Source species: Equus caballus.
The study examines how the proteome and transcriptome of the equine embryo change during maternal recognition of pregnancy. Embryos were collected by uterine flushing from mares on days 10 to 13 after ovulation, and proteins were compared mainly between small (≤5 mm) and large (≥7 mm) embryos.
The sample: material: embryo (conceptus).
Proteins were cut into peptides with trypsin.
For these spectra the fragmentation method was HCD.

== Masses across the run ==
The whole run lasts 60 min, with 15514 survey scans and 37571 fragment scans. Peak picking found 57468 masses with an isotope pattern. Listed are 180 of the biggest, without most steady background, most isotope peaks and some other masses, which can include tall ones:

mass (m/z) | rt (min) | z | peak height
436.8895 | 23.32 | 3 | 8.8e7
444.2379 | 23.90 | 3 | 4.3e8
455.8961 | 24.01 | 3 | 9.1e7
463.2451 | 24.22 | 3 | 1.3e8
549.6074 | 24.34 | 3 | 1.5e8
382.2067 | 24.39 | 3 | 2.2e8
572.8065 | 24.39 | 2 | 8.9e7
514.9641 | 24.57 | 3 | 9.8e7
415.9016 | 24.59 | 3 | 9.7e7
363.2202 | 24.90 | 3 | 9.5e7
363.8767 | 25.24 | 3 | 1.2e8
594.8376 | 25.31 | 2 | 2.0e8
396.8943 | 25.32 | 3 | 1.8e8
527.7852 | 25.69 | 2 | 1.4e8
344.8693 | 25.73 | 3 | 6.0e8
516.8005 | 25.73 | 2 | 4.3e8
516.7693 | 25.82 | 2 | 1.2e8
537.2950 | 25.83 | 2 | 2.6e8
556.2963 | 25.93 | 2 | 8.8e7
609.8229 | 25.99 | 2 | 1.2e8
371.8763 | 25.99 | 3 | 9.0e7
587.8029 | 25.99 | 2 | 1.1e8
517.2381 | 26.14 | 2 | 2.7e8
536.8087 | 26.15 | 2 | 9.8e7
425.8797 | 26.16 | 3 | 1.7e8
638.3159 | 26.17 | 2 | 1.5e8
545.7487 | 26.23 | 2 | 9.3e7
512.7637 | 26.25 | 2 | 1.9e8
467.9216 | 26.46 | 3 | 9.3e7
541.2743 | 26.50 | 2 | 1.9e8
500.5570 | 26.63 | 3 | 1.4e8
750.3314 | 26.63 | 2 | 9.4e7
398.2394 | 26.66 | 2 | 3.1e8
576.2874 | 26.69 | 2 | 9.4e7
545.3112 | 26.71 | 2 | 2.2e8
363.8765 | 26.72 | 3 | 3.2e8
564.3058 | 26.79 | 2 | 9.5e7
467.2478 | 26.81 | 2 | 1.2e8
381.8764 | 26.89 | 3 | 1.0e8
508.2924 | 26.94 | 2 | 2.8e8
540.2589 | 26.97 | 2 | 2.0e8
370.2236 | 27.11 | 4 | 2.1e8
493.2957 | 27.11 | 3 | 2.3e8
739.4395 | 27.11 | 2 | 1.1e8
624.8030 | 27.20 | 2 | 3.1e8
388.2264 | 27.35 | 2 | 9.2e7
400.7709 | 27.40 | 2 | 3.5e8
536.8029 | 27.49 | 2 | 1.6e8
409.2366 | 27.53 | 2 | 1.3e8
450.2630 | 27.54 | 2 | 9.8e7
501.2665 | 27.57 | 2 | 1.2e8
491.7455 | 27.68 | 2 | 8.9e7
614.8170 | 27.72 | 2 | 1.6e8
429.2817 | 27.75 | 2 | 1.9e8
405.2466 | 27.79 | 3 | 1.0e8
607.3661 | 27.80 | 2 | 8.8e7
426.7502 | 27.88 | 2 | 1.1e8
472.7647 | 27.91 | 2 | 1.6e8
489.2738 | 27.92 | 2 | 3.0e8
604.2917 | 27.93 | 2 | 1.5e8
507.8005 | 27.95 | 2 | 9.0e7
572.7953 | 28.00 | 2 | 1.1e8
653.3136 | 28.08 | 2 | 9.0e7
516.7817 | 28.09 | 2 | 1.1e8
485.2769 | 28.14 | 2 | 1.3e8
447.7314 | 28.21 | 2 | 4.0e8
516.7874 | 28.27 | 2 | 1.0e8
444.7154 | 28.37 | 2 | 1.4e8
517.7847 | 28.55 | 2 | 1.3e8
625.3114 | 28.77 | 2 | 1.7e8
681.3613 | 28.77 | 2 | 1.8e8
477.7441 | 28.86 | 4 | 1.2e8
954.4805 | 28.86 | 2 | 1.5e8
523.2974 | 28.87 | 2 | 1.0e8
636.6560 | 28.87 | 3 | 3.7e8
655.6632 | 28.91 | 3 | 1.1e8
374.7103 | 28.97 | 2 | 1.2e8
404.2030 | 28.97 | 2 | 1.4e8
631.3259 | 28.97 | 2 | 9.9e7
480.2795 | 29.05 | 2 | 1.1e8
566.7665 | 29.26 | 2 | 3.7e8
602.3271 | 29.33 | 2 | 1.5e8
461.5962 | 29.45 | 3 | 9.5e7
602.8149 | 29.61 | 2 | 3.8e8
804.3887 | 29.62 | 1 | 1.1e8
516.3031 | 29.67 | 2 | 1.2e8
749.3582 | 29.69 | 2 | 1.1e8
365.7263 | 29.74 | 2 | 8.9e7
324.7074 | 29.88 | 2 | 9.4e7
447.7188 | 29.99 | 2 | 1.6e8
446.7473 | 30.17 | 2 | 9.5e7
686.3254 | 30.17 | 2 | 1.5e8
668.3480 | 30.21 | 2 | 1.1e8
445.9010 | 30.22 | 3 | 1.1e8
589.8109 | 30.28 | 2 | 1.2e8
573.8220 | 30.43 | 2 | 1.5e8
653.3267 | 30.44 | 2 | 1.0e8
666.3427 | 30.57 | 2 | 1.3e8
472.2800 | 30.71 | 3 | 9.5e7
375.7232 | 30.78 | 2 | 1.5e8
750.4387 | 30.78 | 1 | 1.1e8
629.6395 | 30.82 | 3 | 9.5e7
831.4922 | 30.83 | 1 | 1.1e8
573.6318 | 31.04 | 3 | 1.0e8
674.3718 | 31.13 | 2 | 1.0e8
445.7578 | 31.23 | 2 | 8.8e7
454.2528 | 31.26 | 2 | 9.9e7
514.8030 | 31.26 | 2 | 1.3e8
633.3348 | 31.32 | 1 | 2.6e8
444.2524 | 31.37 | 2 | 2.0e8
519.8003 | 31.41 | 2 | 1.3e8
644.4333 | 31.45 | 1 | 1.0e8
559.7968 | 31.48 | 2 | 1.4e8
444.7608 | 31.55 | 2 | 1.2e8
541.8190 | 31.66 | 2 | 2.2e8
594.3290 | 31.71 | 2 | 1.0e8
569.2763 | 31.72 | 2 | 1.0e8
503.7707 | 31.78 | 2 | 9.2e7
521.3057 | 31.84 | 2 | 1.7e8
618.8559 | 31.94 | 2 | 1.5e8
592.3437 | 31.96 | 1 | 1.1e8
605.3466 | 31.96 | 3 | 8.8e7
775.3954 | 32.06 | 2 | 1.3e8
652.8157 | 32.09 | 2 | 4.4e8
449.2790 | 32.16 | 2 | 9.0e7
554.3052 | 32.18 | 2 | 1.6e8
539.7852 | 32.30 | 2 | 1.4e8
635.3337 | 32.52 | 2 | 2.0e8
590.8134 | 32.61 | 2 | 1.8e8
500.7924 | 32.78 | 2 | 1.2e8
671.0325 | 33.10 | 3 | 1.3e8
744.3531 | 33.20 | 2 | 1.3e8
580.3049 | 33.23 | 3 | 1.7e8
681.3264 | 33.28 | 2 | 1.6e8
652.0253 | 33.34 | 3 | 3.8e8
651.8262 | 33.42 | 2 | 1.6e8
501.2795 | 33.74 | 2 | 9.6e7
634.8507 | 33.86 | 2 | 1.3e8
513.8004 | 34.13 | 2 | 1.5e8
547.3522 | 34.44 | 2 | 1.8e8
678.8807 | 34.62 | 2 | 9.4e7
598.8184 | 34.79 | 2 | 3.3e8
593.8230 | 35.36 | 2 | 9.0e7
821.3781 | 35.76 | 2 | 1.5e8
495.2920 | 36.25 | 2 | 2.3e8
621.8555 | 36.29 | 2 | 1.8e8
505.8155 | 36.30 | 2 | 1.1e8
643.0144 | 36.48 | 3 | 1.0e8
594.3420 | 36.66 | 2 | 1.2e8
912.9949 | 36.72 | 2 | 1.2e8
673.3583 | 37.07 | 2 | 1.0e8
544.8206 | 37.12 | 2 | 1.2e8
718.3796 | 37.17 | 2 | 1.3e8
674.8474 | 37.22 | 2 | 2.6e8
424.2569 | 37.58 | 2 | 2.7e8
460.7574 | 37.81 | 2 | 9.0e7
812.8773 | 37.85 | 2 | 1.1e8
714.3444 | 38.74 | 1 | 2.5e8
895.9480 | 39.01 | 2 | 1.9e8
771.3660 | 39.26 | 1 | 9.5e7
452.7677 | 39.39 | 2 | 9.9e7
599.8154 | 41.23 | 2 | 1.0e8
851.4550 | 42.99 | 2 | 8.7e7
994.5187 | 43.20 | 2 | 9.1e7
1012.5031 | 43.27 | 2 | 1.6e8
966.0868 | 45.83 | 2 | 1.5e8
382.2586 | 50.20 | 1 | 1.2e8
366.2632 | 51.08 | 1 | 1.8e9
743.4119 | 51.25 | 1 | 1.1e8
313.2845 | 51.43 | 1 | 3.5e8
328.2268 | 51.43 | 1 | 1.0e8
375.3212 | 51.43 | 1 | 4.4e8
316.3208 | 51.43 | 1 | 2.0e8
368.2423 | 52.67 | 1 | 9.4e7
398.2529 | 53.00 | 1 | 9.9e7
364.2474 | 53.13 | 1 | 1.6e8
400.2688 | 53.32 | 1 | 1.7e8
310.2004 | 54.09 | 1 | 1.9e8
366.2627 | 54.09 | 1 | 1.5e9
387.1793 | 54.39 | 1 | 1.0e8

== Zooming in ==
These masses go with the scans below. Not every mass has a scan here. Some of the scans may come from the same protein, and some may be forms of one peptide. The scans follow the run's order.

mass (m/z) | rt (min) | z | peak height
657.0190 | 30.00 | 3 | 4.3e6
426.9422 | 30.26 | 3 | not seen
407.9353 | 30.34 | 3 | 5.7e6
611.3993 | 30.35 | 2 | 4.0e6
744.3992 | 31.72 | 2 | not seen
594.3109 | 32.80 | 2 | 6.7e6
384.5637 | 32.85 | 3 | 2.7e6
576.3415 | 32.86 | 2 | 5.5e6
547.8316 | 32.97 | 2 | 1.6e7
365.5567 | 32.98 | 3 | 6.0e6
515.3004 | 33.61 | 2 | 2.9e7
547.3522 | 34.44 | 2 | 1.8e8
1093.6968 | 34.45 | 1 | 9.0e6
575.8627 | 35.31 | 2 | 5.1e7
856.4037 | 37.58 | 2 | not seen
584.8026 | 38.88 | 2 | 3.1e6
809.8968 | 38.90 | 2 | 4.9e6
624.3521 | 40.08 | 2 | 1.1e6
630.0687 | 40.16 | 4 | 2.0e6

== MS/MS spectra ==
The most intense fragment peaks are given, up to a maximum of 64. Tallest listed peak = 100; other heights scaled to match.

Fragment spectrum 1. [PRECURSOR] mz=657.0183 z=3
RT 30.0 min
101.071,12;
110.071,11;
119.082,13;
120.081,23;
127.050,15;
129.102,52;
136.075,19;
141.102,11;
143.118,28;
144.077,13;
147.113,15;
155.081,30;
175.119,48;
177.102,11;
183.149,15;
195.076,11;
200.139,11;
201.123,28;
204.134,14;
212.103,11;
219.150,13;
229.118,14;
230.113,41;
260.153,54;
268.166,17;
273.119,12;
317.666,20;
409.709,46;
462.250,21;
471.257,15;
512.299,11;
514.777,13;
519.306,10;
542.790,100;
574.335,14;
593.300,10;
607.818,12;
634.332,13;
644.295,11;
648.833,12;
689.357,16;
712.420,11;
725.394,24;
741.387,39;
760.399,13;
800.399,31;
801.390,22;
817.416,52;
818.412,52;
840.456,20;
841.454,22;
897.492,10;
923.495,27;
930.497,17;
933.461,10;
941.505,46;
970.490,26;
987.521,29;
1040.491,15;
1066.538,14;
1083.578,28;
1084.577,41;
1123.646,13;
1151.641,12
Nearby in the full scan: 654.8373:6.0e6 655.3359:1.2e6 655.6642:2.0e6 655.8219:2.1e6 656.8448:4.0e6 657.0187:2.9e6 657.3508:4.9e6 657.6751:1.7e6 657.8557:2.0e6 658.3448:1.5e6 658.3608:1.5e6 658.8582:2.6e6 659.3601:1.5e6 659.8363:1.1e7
Peak labels: 175.119 y1; 260.153 y4++; 634.332 y5; 317.666 y5++; 818.412 y7; 409.709 y7++; 514.777 y9++; 741.387 b6; 840.456 b7; 941.505 b8; 471.257 b8++; 1151.641 b10; 800.399 y7-H2O; 801.390 y7-NH3; 923.495 b8-H2O; 462.250 b8-H2O++; 143.118 a2; 1123.646 a10; 644.295 internal-PSDSTR
Match: IGRIED[+57.0215]VTPIPSDSTRR
ID confidence: 0.15
Not ruled out: IGRIE[+57.0215]DVTPIPSDSTRR 0.15; [+57.0215]-IGRIEDVTPIPSDSTRR 0.05
Same sequence; the site is what is uncertain.
From: Small ribosomal subunit protein uS11 (RPS14, F6XLM5), if the peptide is right

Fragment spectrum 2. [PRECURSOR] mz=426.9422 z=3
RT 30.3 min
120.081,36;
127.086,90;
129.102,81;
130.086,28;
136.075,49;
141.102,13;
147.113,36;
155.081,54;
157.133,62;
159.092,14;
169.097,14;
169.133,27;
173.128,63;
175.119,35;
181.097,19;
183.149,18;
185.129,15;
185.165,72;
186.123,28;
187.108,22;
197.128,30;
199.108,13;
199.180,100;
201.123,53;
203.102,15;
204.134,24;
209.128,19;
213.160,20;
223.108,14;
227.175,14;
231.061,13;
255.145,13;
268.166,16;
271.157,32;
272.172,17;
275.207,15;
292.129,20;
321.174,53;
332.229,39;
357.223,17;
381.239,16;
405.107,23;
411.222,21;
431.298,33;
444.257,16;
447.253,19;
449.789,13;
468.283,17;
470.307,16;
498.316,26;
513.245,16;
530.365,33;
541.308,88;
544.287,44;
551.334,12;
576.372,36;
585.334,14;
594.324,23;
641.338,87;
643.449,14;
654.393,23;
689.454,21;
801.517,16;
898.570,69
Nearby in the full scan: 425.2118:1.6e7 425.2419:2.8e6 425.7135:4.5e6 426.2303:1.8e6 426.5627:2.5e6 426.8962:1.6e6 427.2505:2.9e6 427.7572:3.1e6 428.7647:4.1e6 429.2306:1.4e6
Peak labels: 147.113 y1; 332.229 y2; 431.298 y3; 530.365 y4; 643.449 y5; 801.517 y7; 898.570 y8; 449.789 y8++; 498.316 y9++; 227.175 b2; 129.102 y1-H2O; 130.086 y1-NH3; 199.180 a2; 268.166 internal-IGP; 468.283 internal-PSAIV
Match: LIGPPSAIVVK[+57.0215]K
ID confidence: 0.70
From: Keratin, type II cytoskeletal 8 (KRT8, F6WKL7) (or a close relative), if the peptide is right

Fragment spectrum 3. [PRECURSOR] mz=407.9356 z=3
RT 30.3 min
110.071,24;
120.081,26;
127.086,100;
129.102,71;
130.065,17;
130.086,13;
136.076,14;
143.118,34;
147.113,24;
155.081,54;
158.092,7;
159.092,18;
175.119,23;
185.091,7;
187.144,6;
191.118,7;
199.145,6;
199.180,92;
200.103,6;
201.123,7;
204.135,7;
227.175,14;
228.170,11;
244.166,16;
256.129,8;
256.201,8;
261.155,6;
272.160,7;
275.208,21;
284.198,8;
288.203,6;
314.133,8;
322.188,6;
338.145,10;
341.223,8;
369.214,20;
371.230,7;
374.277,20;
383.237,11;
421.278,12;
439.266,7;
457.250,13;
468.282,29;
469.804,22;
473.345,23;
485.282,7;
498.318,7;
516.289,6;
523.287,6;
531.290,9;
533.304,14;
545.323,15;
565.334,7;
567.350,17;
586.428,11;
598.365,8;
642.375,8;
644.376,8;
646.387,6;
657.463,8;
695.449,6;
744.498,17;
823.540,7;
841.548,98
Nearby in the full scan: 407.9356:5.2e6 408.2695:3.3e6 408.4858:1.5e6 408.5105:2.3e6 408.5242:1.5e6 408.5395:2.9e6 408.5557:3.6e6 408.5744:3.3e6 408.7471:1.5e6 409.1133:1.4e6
Peak labels: 147.113 y1; 275.208 y2; 374.277 y3; 473.345 y4; 586.428 y5; 657.463 y6; 744.498 y7; 841.548 y8; 421.278 y8++; 469.804 y9++; 498.318 y10++; 227.175 b2; 284.198 b3; 565.334 b6; 129.102 y1-H2O; 130.086 y1-NH3; 823.540 y8-H2O; 199.180 a2; 256.201 a3; 256.129 internal-PSA; 272.160 internal-SAI; 369.214 internal-PSAI; 371.230 internal-SAIV; 468.282 internal-PSAIV; 567.350 internal-PSAIVV
Match: LIGPPSAIVVKK
ID confidence: 0.99
From: Keratin, type II cytoskeletal 8 (KRT8, F6WKL7) (or a close relative)

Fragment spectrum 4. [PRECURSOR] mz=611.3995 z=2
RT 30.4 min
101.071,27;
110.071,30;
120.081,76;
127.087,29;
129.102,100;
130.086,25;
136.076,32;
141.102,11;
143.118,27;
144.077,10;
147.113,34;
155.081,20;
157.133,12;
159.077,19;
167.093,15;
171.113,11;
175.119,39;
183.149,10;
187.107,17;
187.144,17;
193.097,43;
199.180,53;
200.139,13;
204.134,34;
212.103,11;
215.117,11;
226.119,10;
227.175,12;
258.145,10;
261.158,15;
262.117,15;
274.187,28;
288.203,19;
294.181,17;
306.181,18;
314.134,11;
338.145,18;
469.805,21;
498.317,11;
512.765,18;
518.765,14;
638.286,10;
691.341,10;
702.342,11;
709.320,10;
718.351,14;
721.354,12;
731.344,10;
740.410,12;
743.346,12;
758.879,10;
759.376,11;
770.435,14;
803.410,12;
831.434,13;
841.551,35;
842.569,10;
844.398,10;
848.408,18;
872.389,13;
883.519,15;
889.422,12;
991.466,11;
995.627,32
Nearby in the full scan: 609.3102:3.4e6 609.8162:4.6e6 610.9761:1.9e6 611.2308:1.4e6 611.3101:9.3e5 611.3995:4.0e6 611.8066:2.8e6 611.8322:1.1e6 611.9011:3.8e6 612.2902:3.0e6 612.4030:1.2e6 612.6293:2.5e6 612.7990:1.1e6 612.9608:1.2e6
Same neutral mass as scan 3, in a different charge state and at about the same time. Recurring here: that scan's b2, y1, y8, y9++ and y10++.
Peak labels: 147.113 y1; 841.551 y8; 469.805 y9++; 995.627 y10; 498.317 y10++; 227.175 b2; 129.102 y1-H2O; 130.086 y1-NH3; 199.180 a2
Match: LIGPPSAIVVKK
ID confidence: 0.90
From: Keratin, type II cytoskeletal 8 (KRT8, F6WKL7) (or a close relative)

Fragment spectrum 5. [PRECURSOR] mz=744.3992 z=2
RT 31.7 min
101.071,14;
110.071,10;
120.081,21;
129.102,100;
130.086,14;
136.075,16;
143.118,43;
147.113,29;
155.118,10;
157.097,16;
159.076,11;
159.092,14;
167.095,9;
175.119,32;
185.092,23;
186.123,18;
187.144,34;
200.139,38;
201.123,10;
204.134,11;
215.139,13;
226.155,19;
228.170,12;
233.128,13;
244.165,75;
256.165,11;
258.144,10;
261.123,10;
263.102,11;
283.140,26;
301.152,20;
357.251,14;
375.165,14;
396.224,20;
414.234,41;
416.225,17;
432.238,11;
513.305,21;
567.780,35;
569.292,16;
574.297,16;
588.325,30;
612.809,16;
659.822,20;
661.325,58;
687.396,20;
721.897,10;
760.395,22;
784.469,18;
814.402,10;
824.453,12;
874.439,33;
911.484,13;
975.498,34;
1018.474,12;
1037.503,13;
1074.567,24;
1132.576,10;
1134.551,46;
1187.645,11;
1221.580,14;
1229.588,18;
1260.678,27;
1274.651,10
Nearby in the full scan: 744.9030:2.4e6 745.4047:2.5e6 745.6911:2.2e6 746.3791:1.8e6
Peak labels: 147.113 y1; 244.165 y2; 357.251 y3; 975.498 y9; 1074.567 y10; 1187.645 y11; 301.152 b3; 414.234 b4; 513.305 b5; 1018.474 b10; 129.102 y1-H2O; 130.086 y1-NH3; 226.155 y2-H2O; 283.140 b3-H2O; 396.224 b4-H2O
Match: DGKLVSESSDILPK
ID confidence: 0.99
From: Keratin, type II cytoskeletal 8 (KRT8, F6WKL7) (or a close relative)
Further peaks fit a co-eluting peptide: FDSPESHVGVAWR (2+), giving 175.119 y1; 263.102 b2; 432.238 y3; 588.325 y5; 687.396 y6; 824.453 y7; 911.484 y8

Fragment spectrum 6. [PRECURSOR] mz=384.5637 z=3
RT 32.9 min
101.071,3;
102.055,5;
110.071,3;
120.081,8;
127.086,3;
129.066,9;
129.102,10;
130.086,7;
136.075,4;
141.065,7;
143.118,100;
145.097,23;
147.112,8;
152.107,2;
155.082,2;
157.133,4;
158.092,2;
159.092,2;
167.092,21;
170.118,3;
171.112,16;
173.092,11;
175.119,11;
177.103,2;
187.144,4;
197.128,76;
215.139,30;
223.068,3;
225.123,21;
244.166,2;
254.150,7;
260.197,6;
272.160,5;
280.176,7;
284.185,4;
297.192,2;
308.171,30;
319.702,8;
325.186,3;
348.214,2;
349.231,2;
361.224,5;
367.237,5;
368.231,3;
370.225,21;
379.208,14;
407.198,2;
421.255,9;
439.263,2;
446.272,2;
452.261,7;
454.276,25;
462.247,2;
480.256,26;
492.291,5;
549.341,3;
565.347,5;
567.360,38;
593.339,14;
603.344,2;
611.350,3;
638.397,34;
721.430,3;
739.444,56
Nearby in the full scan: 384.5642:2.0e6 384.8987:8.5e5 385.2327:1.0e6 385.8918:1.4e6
Peak labels: 147.112 y1; 260.197 y2; 454.276 y3; 567.360 y4; 284.185 y4++; 638.397 y5; 319.702 y5++; 739.444 y6; 370.225 y6++; 129.102 y1-H2O; 130.086 y1-NH3; 721.430 y6-H2O; 361.224 y6-H2O++; 446.272 y8-H2O++; 225.123 b2-H2O; 102.055 a1; 215.139 a2; 272.160 a3; 379.208 internal-ALH[+57.0215]; 421.255 internal-LH[+57.0215]I; 480.256 internal-TALH[+57.0215]; 492.291 internal-ALH[+57.0215]I; 110.071 immonium H
Match: ELGITALH[+57.0215]IK
ID confidence: 0.90
From: Small ribosomal subunit protein uS11 (RPS14, F6XLM5)

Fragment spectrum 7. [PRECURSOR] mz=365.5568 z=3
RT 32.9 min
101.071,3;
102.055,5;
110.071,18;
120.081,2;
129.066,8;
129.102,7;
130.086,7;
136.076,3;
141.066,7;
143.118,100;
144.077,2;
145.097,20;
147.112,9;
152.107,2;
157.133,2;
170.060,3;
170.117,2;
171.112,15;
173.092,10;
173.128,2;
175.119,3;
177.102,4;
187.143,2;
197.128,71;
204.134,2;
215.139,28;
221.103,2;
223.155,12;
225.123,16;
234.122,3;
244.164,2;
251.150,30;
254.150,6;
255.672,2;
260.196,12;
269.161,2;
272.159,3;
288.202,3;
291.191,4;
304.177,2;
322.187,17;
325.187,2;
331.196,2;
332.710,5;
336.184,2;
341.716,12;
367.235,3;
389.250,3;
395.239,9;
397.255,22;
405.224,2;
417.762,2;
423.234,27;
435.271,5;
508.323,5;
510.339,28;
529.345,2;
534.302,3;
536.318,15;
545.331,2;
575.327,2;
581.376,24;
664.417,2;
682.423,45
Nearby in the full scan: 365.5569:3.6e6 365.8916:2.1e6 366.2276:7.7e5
Relative to scan 6, this peptide measures about 57.02 Da lighter. Shared peaks include that scan's y1 and y2. Shifted by that mass, divided by the ion's charge: that scan's y3 to 397.255, y4 to 510.339, y4++ to 255.672, y5 to 581.376, y5++ to 291.191.
Peak labels: 147.112 y1; 260.196 y2; 397.255 y3; 510.339 y4; 255.672 y4++; 581.376 y5; 291.191 y5++; 682.423 y6; 341.716 y6++; 129.102 y1-H2O; 130.086 y1-NH3; 664.417 y6-H2O; 332.710 y6-H2O++; 389.250 y7-H2O++; 417.762 y8-H2O++; 225.123 b2-H2O; 102.055 a1; 215.139 a2; 272.159 a3; 322.187 internal-ALH; 423.234 internal-TALH; 435.271 internal-ALHI; 110.071 immonium H
Match: ELGITALHIK
ID confidence: 0.99
From: Small ribosomal subunit protein uS11 (RPS14, F6XLM5)

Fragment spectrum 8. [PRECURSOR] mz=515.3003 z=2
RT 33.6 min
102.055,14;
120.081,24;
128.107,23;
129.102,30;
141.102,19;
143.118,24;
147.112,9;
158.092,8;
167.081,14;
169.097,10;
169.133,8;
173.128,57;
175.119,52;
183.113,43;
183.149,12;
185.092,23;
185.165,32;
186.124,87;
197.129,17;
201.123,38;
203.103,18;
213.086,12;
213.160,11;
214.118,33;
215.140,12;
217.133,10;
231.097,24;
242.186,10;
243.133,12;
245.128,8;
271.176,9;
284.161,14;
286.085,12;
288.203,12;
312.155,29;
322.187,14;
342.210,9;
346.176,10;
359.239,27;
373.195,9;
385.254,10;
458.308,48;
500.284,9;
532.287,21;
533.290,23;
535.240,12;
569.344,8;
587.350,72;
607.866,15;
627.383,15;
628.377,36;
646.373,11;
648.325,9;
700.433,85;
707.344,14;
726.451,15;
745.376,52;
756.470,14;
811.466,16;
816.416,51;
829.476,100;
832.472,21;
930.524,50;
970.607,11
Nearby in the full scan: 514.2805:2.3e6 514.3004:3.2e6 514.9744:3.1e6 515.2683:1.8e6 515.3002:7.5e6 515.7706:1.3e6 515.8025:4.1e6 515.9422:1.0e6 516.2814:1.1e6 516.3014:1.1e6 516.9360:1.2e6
Peak labels: 175.119 y1; 288.203 y2; 359.239 y3; 458.308 y4; 587.350 y5; 700.433 y6; 829.476 y7; 930.524 y8; 201.123 b2; 158.092 y1-NH3; 271.176 y2-NH3; 342.210 y3-NH3; 569.344 y5-H2O; 811.466 y7-H2O; 183.113 b2-H2O; 312.155 b3-H2O; 173.128 a2; 203.103 internal-TE-CO; 213.086 internal-TE-H2O; 215.140 internal-EL-CO; 231.097 internal-TE; 243.133 internal-EL; 102.055 immonium E
Match: VTELEVALR
ID confidence: 0.99
From: Keratin, type II cytoskeletal 8 (KRT8, F6WKL7) (or a close relative)

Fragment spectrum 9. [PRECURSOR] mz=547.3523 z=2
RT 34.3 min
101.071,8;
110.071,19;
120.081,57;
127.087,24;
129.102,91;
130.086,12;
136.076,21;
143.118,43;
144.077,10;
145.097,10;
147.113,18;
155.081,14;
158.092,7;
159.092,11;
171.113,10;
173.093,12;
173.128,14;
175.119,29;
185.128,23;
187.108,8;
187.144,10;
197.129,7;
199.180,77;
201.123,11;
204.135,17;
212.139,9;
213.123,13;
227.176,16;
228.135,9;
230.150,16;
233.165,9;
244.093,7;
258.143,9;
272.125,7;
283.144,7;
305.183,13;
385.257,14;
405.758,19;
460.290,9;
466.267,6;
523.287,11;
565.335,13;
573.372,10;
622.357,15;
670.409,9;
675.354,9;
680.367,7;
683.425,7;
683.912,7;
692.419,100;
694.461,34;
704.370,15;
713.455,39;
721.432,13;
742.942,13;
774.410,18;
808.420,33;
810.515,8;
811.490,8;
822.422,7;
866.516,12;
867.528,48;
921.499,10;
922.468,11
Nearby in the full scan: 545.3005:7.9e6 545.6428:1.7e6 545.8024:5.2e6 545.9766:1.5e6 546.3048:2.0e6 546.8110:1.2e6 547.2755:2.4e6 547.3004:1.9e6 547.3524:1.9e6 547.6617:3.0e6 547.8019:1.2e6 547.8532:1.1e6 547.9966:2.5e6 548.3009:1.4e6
Against scan 4, the neutral mass is about 128.09 Da lighter. Recurring here: that scan's b2 and y1. Moved by the same mass, divided by the ion's charge: scan 4's y8 to 713.455 (y7 here), y9++ to 405.758 (y8++ here), y10 to 867.528 (y9 here).
Peak labels: 147.113 y1; 713.455 y7; 810.515 y8; 405.758 y8++; 867.528 y9; 227.176 b2; 565.335 b6; 129.102 y1-H2O; 130.086 y1-NH3; 460.290 b5-H2O; 199.180 a2; 466.267 internal-PPSAI
Match: LIGPPSAIVVK
ID confidence: 0.99
From: Keratin, type II cytoskeletal 8 (KRT8, F6WKL7) (or a close relative)

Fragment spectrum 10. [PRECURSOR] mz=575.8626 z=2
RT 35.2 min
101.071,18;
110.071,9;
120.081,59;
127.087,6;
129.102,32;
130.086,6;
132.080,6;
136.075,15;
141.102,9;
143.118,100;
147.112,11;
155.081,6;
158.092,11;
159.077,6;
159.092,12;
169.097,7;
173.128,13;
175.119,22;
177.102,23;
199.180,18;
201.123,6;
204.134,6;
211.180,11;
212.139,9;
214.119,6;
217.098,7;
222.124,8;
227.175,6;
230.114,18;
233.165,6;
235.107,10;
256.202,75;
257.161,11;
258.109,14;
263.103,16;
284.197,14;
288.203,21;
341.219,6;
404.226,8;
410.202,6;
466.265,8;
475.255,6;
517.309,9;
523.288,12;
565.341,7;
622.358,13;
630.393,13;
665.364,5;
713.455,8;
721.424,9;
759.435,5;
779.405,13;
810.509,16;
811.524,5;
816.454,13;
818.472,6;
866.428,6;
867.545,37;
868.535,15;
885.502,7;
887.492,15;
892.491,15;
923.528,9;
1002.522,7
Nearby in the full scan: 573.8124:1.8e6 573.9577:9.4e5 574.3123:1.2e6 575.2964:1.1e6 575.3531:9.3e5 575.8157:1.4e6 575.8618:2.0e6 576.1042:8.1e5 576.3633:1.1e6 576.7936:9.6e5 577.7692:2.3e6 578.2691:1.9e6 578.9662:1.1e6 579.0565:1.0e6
Against scan 9, this peptide measures about 57.02 Da heavier. Recurring here: that scan's y1, y7 and y8. Moved by the same mass: that scan's b2 to 284.197, b6 to 622.358.
Peak labels: 147.112 y1; 713.455 y7; 810.509 y8; 284.197 b2; 341.219 b3; 622.358 b6; 129.102 y1-H2O; 130.086 y1-NH3; 517.309 b5-H2O; 143.118 a1; 256.202 a2; 466.265 internal-PPSAI
Match: [+57.0215]-LIGPPSAIVVK
ID confidence: 0.60
From: Keratin, type II cytoskeletal 8 (KRT8, F6WKL7) (or a close relative), if the peptide is right

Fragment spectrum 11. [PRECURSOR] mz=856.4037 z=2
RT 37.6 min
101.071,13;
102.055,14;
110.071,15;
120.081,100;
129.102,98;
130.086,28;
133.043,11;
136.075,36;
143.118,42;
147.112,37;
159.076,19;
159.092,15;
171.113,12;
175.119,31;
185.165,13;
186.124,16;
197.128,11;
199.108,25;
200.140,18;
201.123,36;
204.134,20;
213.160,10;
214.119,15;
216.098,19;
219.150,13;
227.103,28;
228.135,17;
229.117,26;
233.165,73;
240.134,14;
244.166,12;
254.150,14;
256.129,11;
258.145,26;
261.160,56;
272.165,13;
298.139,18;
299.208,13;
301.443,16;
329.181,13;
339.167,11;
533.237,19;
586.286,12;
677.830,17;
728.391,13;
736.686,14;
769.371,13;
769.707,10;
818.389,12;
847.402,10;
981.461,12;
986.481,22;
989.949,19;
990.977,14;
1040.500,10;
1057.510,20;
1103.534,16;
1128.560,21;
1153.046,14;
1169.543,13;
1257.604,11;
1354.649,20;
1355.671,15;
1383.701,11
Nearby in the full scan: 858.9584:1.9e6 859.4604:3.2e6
Peak labels: 147.112 y1; 244.166 y2; 728.391 y7; 986.481 y9; 1057.510 y10; 1128.560 y11; 1257.604 y12; 1354.649 y13; 677.830 y13++; 229.117 b2; 129.102 y1-H2O; 130.086 y1-NH3; 1040.500 y10-NH3; 201.123 a2; 847.402 precursor-H2O++; 298.139 internal-PEA; 102.055 immonium E
Match: DLEPEAAEEALENGPK
ID confidence: 0.99
From: Golgi resident protein GCP60 (ACBD3, F7CP01)

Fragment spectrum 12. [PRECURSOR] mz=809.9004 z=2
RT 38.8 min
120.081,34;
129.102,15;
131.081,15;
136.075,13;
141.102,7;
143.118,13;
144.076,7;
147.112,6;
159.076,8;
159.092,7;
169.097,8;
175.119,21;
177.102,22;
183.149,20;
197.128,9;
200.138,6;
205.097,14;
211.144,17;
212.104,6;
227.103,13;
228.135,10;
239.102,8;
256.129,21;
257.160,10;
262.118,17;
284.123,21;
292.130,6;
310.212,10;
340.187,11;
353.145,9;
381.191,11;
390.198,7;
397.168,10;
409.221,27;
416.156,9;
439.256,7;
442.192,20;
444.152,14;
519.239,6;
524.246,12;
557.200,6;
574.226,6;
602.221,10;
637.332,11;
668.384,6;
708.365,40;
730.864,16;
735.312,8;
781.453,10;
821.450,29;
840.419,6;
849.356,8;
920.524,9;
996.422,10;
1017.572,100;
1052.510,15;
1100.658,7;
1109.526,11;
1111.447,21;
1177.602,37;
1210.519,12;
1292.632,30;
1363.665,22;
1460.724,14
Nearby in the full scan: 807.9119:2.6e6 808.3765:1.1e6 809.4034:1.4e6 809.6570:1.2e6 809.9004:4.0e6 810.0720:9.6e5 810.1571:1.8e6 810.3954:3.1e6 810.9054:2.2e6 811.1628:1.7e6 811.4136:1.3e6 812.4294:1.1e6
Peak labels: 175.119 y1; 409.221 y3; 524.246 y4; 637.332 y5; 708.365 y6; 821.450 y7; 920.524 y8; 1017.572 y9; 1177.602 y10; 1292.632 y11; 1363.665 y12; 1460.724 y13; 730.864 y13++; 159.076 b1; 256.129 b2; 442.192 b4; 602.221 b5; 131.081 a1; 228.135 a2; 574.226 a5; 141.102 internal-PA-CO; 169.097 internal-PA; 197.128 internal-PV; 284.123 internal-PAD; 310.212 internal-PVI; 444.152 internal-PADC[+57.0215]; 120.081 immonium F
Match: [+57.0215]-TPADC[+57.0215]PVIAIDSFR
ID confidence: 0.85
From: Endoplasmic reticulum resident protein 44 (ERP44, A0A9L0SY49)

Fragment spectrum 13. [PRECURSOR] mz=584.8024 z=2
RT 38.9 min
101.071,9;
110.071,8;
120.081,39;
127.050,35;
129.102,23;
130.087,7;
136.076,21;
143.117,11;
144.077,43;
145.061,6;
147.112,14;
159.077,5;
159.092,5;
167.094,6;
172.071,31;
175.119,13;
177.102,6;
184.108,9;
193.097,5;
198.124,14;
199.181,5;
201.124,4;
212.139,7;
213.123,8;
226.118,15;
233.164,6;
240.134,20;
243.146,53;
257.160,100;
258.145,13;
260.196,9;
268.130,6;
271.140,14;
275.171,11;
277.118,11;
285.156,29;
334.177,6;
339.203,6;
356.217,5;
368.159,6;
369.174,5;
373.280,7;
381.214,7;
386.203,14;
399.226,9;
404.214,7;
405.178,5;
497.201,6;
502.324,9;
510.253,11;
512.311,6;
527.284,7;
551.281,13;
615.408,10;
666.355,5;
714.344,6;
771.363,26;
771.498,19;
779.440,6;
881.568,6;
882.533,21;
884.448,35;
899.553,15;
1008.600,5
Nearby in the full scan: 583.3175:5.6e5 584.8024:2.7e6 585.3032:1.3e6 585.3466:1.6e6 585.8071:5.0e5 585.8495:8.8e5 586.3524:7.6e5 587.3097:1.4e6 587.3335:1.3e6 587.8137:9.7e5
Peak labels: 147.112 y1; 275.171 y2; 404.214 y3; 551.281 y4; 714.344 y5; 771.363 y6; 884.448 y7; 172.071 b1; 285.156 b2; 129.102 y1-H2O; 130.087 y1-NH3; 258.145 y2-NH3; 386.203 y3-H2O; 268.130 b2-NH3; 381.214 b3-NH3; 144.077 a1; 257.160 a2; 277.118 internal-FE; 334.177 internal-IGY; 368.159 internal-GYF; 405.178 internal-FEQ; 497.201 internal-GYFE; 101.071 immonium Q; 120.081 immonium F; 136.076 immonium Y
Match: [+57.0215]-NIIGYFEQK
ID confidence: 0.85
From: Endoplasmic reticulum resident protein 44 (ERP44, A0A9L0SY49)

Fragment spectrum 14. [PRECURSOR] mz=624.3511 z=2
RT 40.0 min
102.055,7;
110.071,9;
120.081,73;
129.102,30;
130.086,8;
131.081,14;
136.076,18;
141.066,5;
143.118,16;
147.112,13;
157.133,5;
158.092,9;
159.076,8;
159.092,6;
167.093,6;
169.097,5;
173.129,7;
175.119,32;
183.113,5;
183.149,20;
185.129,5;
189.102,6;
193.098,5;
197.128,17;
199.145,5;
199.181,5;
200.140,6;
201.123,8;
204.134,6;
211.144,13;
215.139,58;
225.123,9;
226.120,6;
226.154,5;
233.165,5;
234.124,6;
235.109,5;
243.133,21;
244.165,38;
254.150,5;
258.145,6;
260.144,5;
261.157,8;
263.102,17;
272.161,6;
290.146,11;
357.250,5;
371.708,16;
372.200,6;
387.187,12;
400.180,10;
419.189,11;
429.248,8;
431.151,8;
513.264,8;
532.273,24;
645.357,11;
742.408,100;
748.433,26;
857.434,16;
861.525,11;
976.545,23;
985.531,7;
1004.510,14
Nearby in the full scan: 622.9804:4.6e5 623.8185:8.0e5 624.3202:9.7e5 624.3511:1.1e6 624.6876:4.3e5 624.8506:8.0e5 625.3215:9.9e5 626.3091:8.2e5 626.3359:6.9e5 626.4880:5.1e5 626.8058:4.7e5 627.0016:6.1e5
Peak labels: 175.119 y1; 748.433 y6; 861.525 y7; 976.545 y8; 159.076 b1; 272.161 b2; 387.187 b3; 158.092 y1-NH3; 254.150 b2-H2O; 131.081 a1; 244.165 a2; 136.076 immonium Y
Match: [+57.0215]-TLDLPIYVTR
ID confidence: 0.85
From: Coatomer subunit alpha (COPA, A0A3Q2HWW0)

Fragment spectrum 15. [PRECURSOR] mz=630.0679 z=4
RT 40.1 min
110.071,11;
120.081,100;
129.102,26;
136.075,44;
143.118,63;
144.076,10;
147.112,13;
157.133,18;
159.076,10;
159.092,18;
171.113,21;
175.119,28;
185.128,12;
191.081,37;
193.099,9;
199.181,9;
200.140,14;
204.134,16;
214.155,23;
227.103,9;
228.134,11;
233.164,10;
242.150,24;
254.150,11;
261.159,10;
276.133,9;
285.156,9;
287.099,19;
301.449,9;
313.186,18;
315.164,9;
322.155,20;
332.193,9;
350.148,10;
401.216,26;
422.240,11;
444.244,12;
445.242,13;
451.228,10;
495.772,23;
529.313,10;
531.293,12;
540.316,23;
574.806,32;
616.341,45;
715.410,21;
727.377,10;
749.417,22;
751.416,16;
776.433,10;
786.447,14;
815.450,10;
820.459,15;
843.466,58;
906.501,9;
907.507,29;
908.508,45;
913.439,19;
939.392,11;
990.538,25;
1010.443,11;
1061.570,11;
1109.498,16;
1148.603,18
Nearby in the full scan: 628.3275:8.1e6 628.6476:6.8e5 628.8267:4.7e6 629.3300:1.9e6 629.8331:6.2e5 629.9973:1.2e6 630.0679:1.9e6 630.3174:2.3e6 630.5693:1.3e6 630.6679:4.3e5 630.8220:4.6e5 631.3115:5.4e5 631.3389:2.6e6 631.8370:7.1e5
Peak labels: 175.119 y1; 401.216 y3; 529.313 y4; 616.341 y5; 715.410 y6; 786.447 y7; 843.466 y8; 422.240 y8++; 990.538 y9; 495.772 y9++; 1061.570 y10; 531.293 y10++; 1148.603 y11; 574.806 y11++; 171.113 b2; 285.156 b3; 1109.498 b10; 143.118 a2; 159.076 internal-SA; 200.140 internal-NI-CO; 227.103 internal-PE; 228.134 internal-NI; 233.164 internal-FL-CO; 261.159 internal-FL; 276.133 internal-AFG; 313.186 internal-SKP; 315.164 internal-GAVS; 110.071 immonium H; 120.081 immonium F
Match: VANILHDDC[+57.0215]AFLSAFGAVSKPER
ID confidence: 0.99
From: Endoplasmic reticulum resident protein 44 (ERP44, A0A9L0SY49)

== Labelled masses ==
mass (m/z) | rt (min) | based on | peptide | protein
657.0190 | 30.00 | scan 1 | IGRIED[+57.0215]VTPIPSDSTRR (only a guess) | RPS14, if the peptide is right
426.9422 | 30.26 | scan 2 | LIGPPSAIVVK[+57.0215]K (uncertain) | KRT8 (or a close relative), if the peptide is right
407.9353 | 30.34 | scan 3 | LIGPPSAIVVKK | KRT8 (or a close relative)
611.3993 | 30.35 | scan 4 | LIGPPSAIVVKK | KRT8 (or a close relative)
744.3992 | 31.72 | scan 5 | DGKLVSESSDILPK | KRT8 (or a close relative)
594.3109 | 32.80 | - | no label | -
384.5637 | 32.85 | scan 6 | ELGITALH[+57.0215]IK | RPS14
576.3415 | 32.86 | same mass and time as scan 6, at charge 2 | ELGITALH[+57.0215]IK | RPS14
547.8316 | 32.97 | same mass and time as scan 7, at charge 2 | ELGITALHIK | RPS14
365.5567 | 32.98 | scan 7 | ELGITALHIK | RPS14
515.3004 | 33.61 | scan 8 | VTELEVALR | KRT8 (or a close relative)
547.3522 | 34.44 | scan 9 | LIGPPSAIVVK | KRT8 (or a close relative)
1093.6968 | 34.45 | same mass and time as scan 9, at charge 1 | LIGPPSAIVVK | KRT8 (or a close relative)
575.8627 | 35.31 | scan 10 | [+57.0215]-LIGPPSAIVVK (uncertain) | KRT8 (or a close relative), if the peptide is right
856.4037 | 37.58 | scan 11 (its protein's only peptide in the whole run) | DLEPEAAEEALENGPK | ACBD3 (rests on one peptide)
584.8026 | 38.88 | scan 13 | [+57.0215]-NIIGYFEQK | ERP44
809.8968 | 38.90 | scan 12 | [+57.0215]-TPADC[+57.0215]PVIAIDSFR | ERP44
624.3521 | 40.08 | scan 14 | [+57.0215]-TLDLPIYVTR | COPA
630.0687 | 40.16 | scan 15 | VANILHDDC[+57.0215]AFLSAFGAVSKPER | ERP44

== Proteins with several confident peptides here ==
- Scans 3, 4, 5, 8 and 9: 4 peptides of Keratin, type II cytoskeletal 8 (KRT8, F6WKL7). These scans cover residues 359-367, 463-474 and 479-492 of its 492 residues. Scans 2 and 10 may belong here too.
- Scans 12, 13 and 15: 3 peptides of Endoplasmic reticulum resident protein 44 (ERP44, A0A9L0SY49). These scans cover residues 171-179, 190-212 and 323-336 of its 415 residues.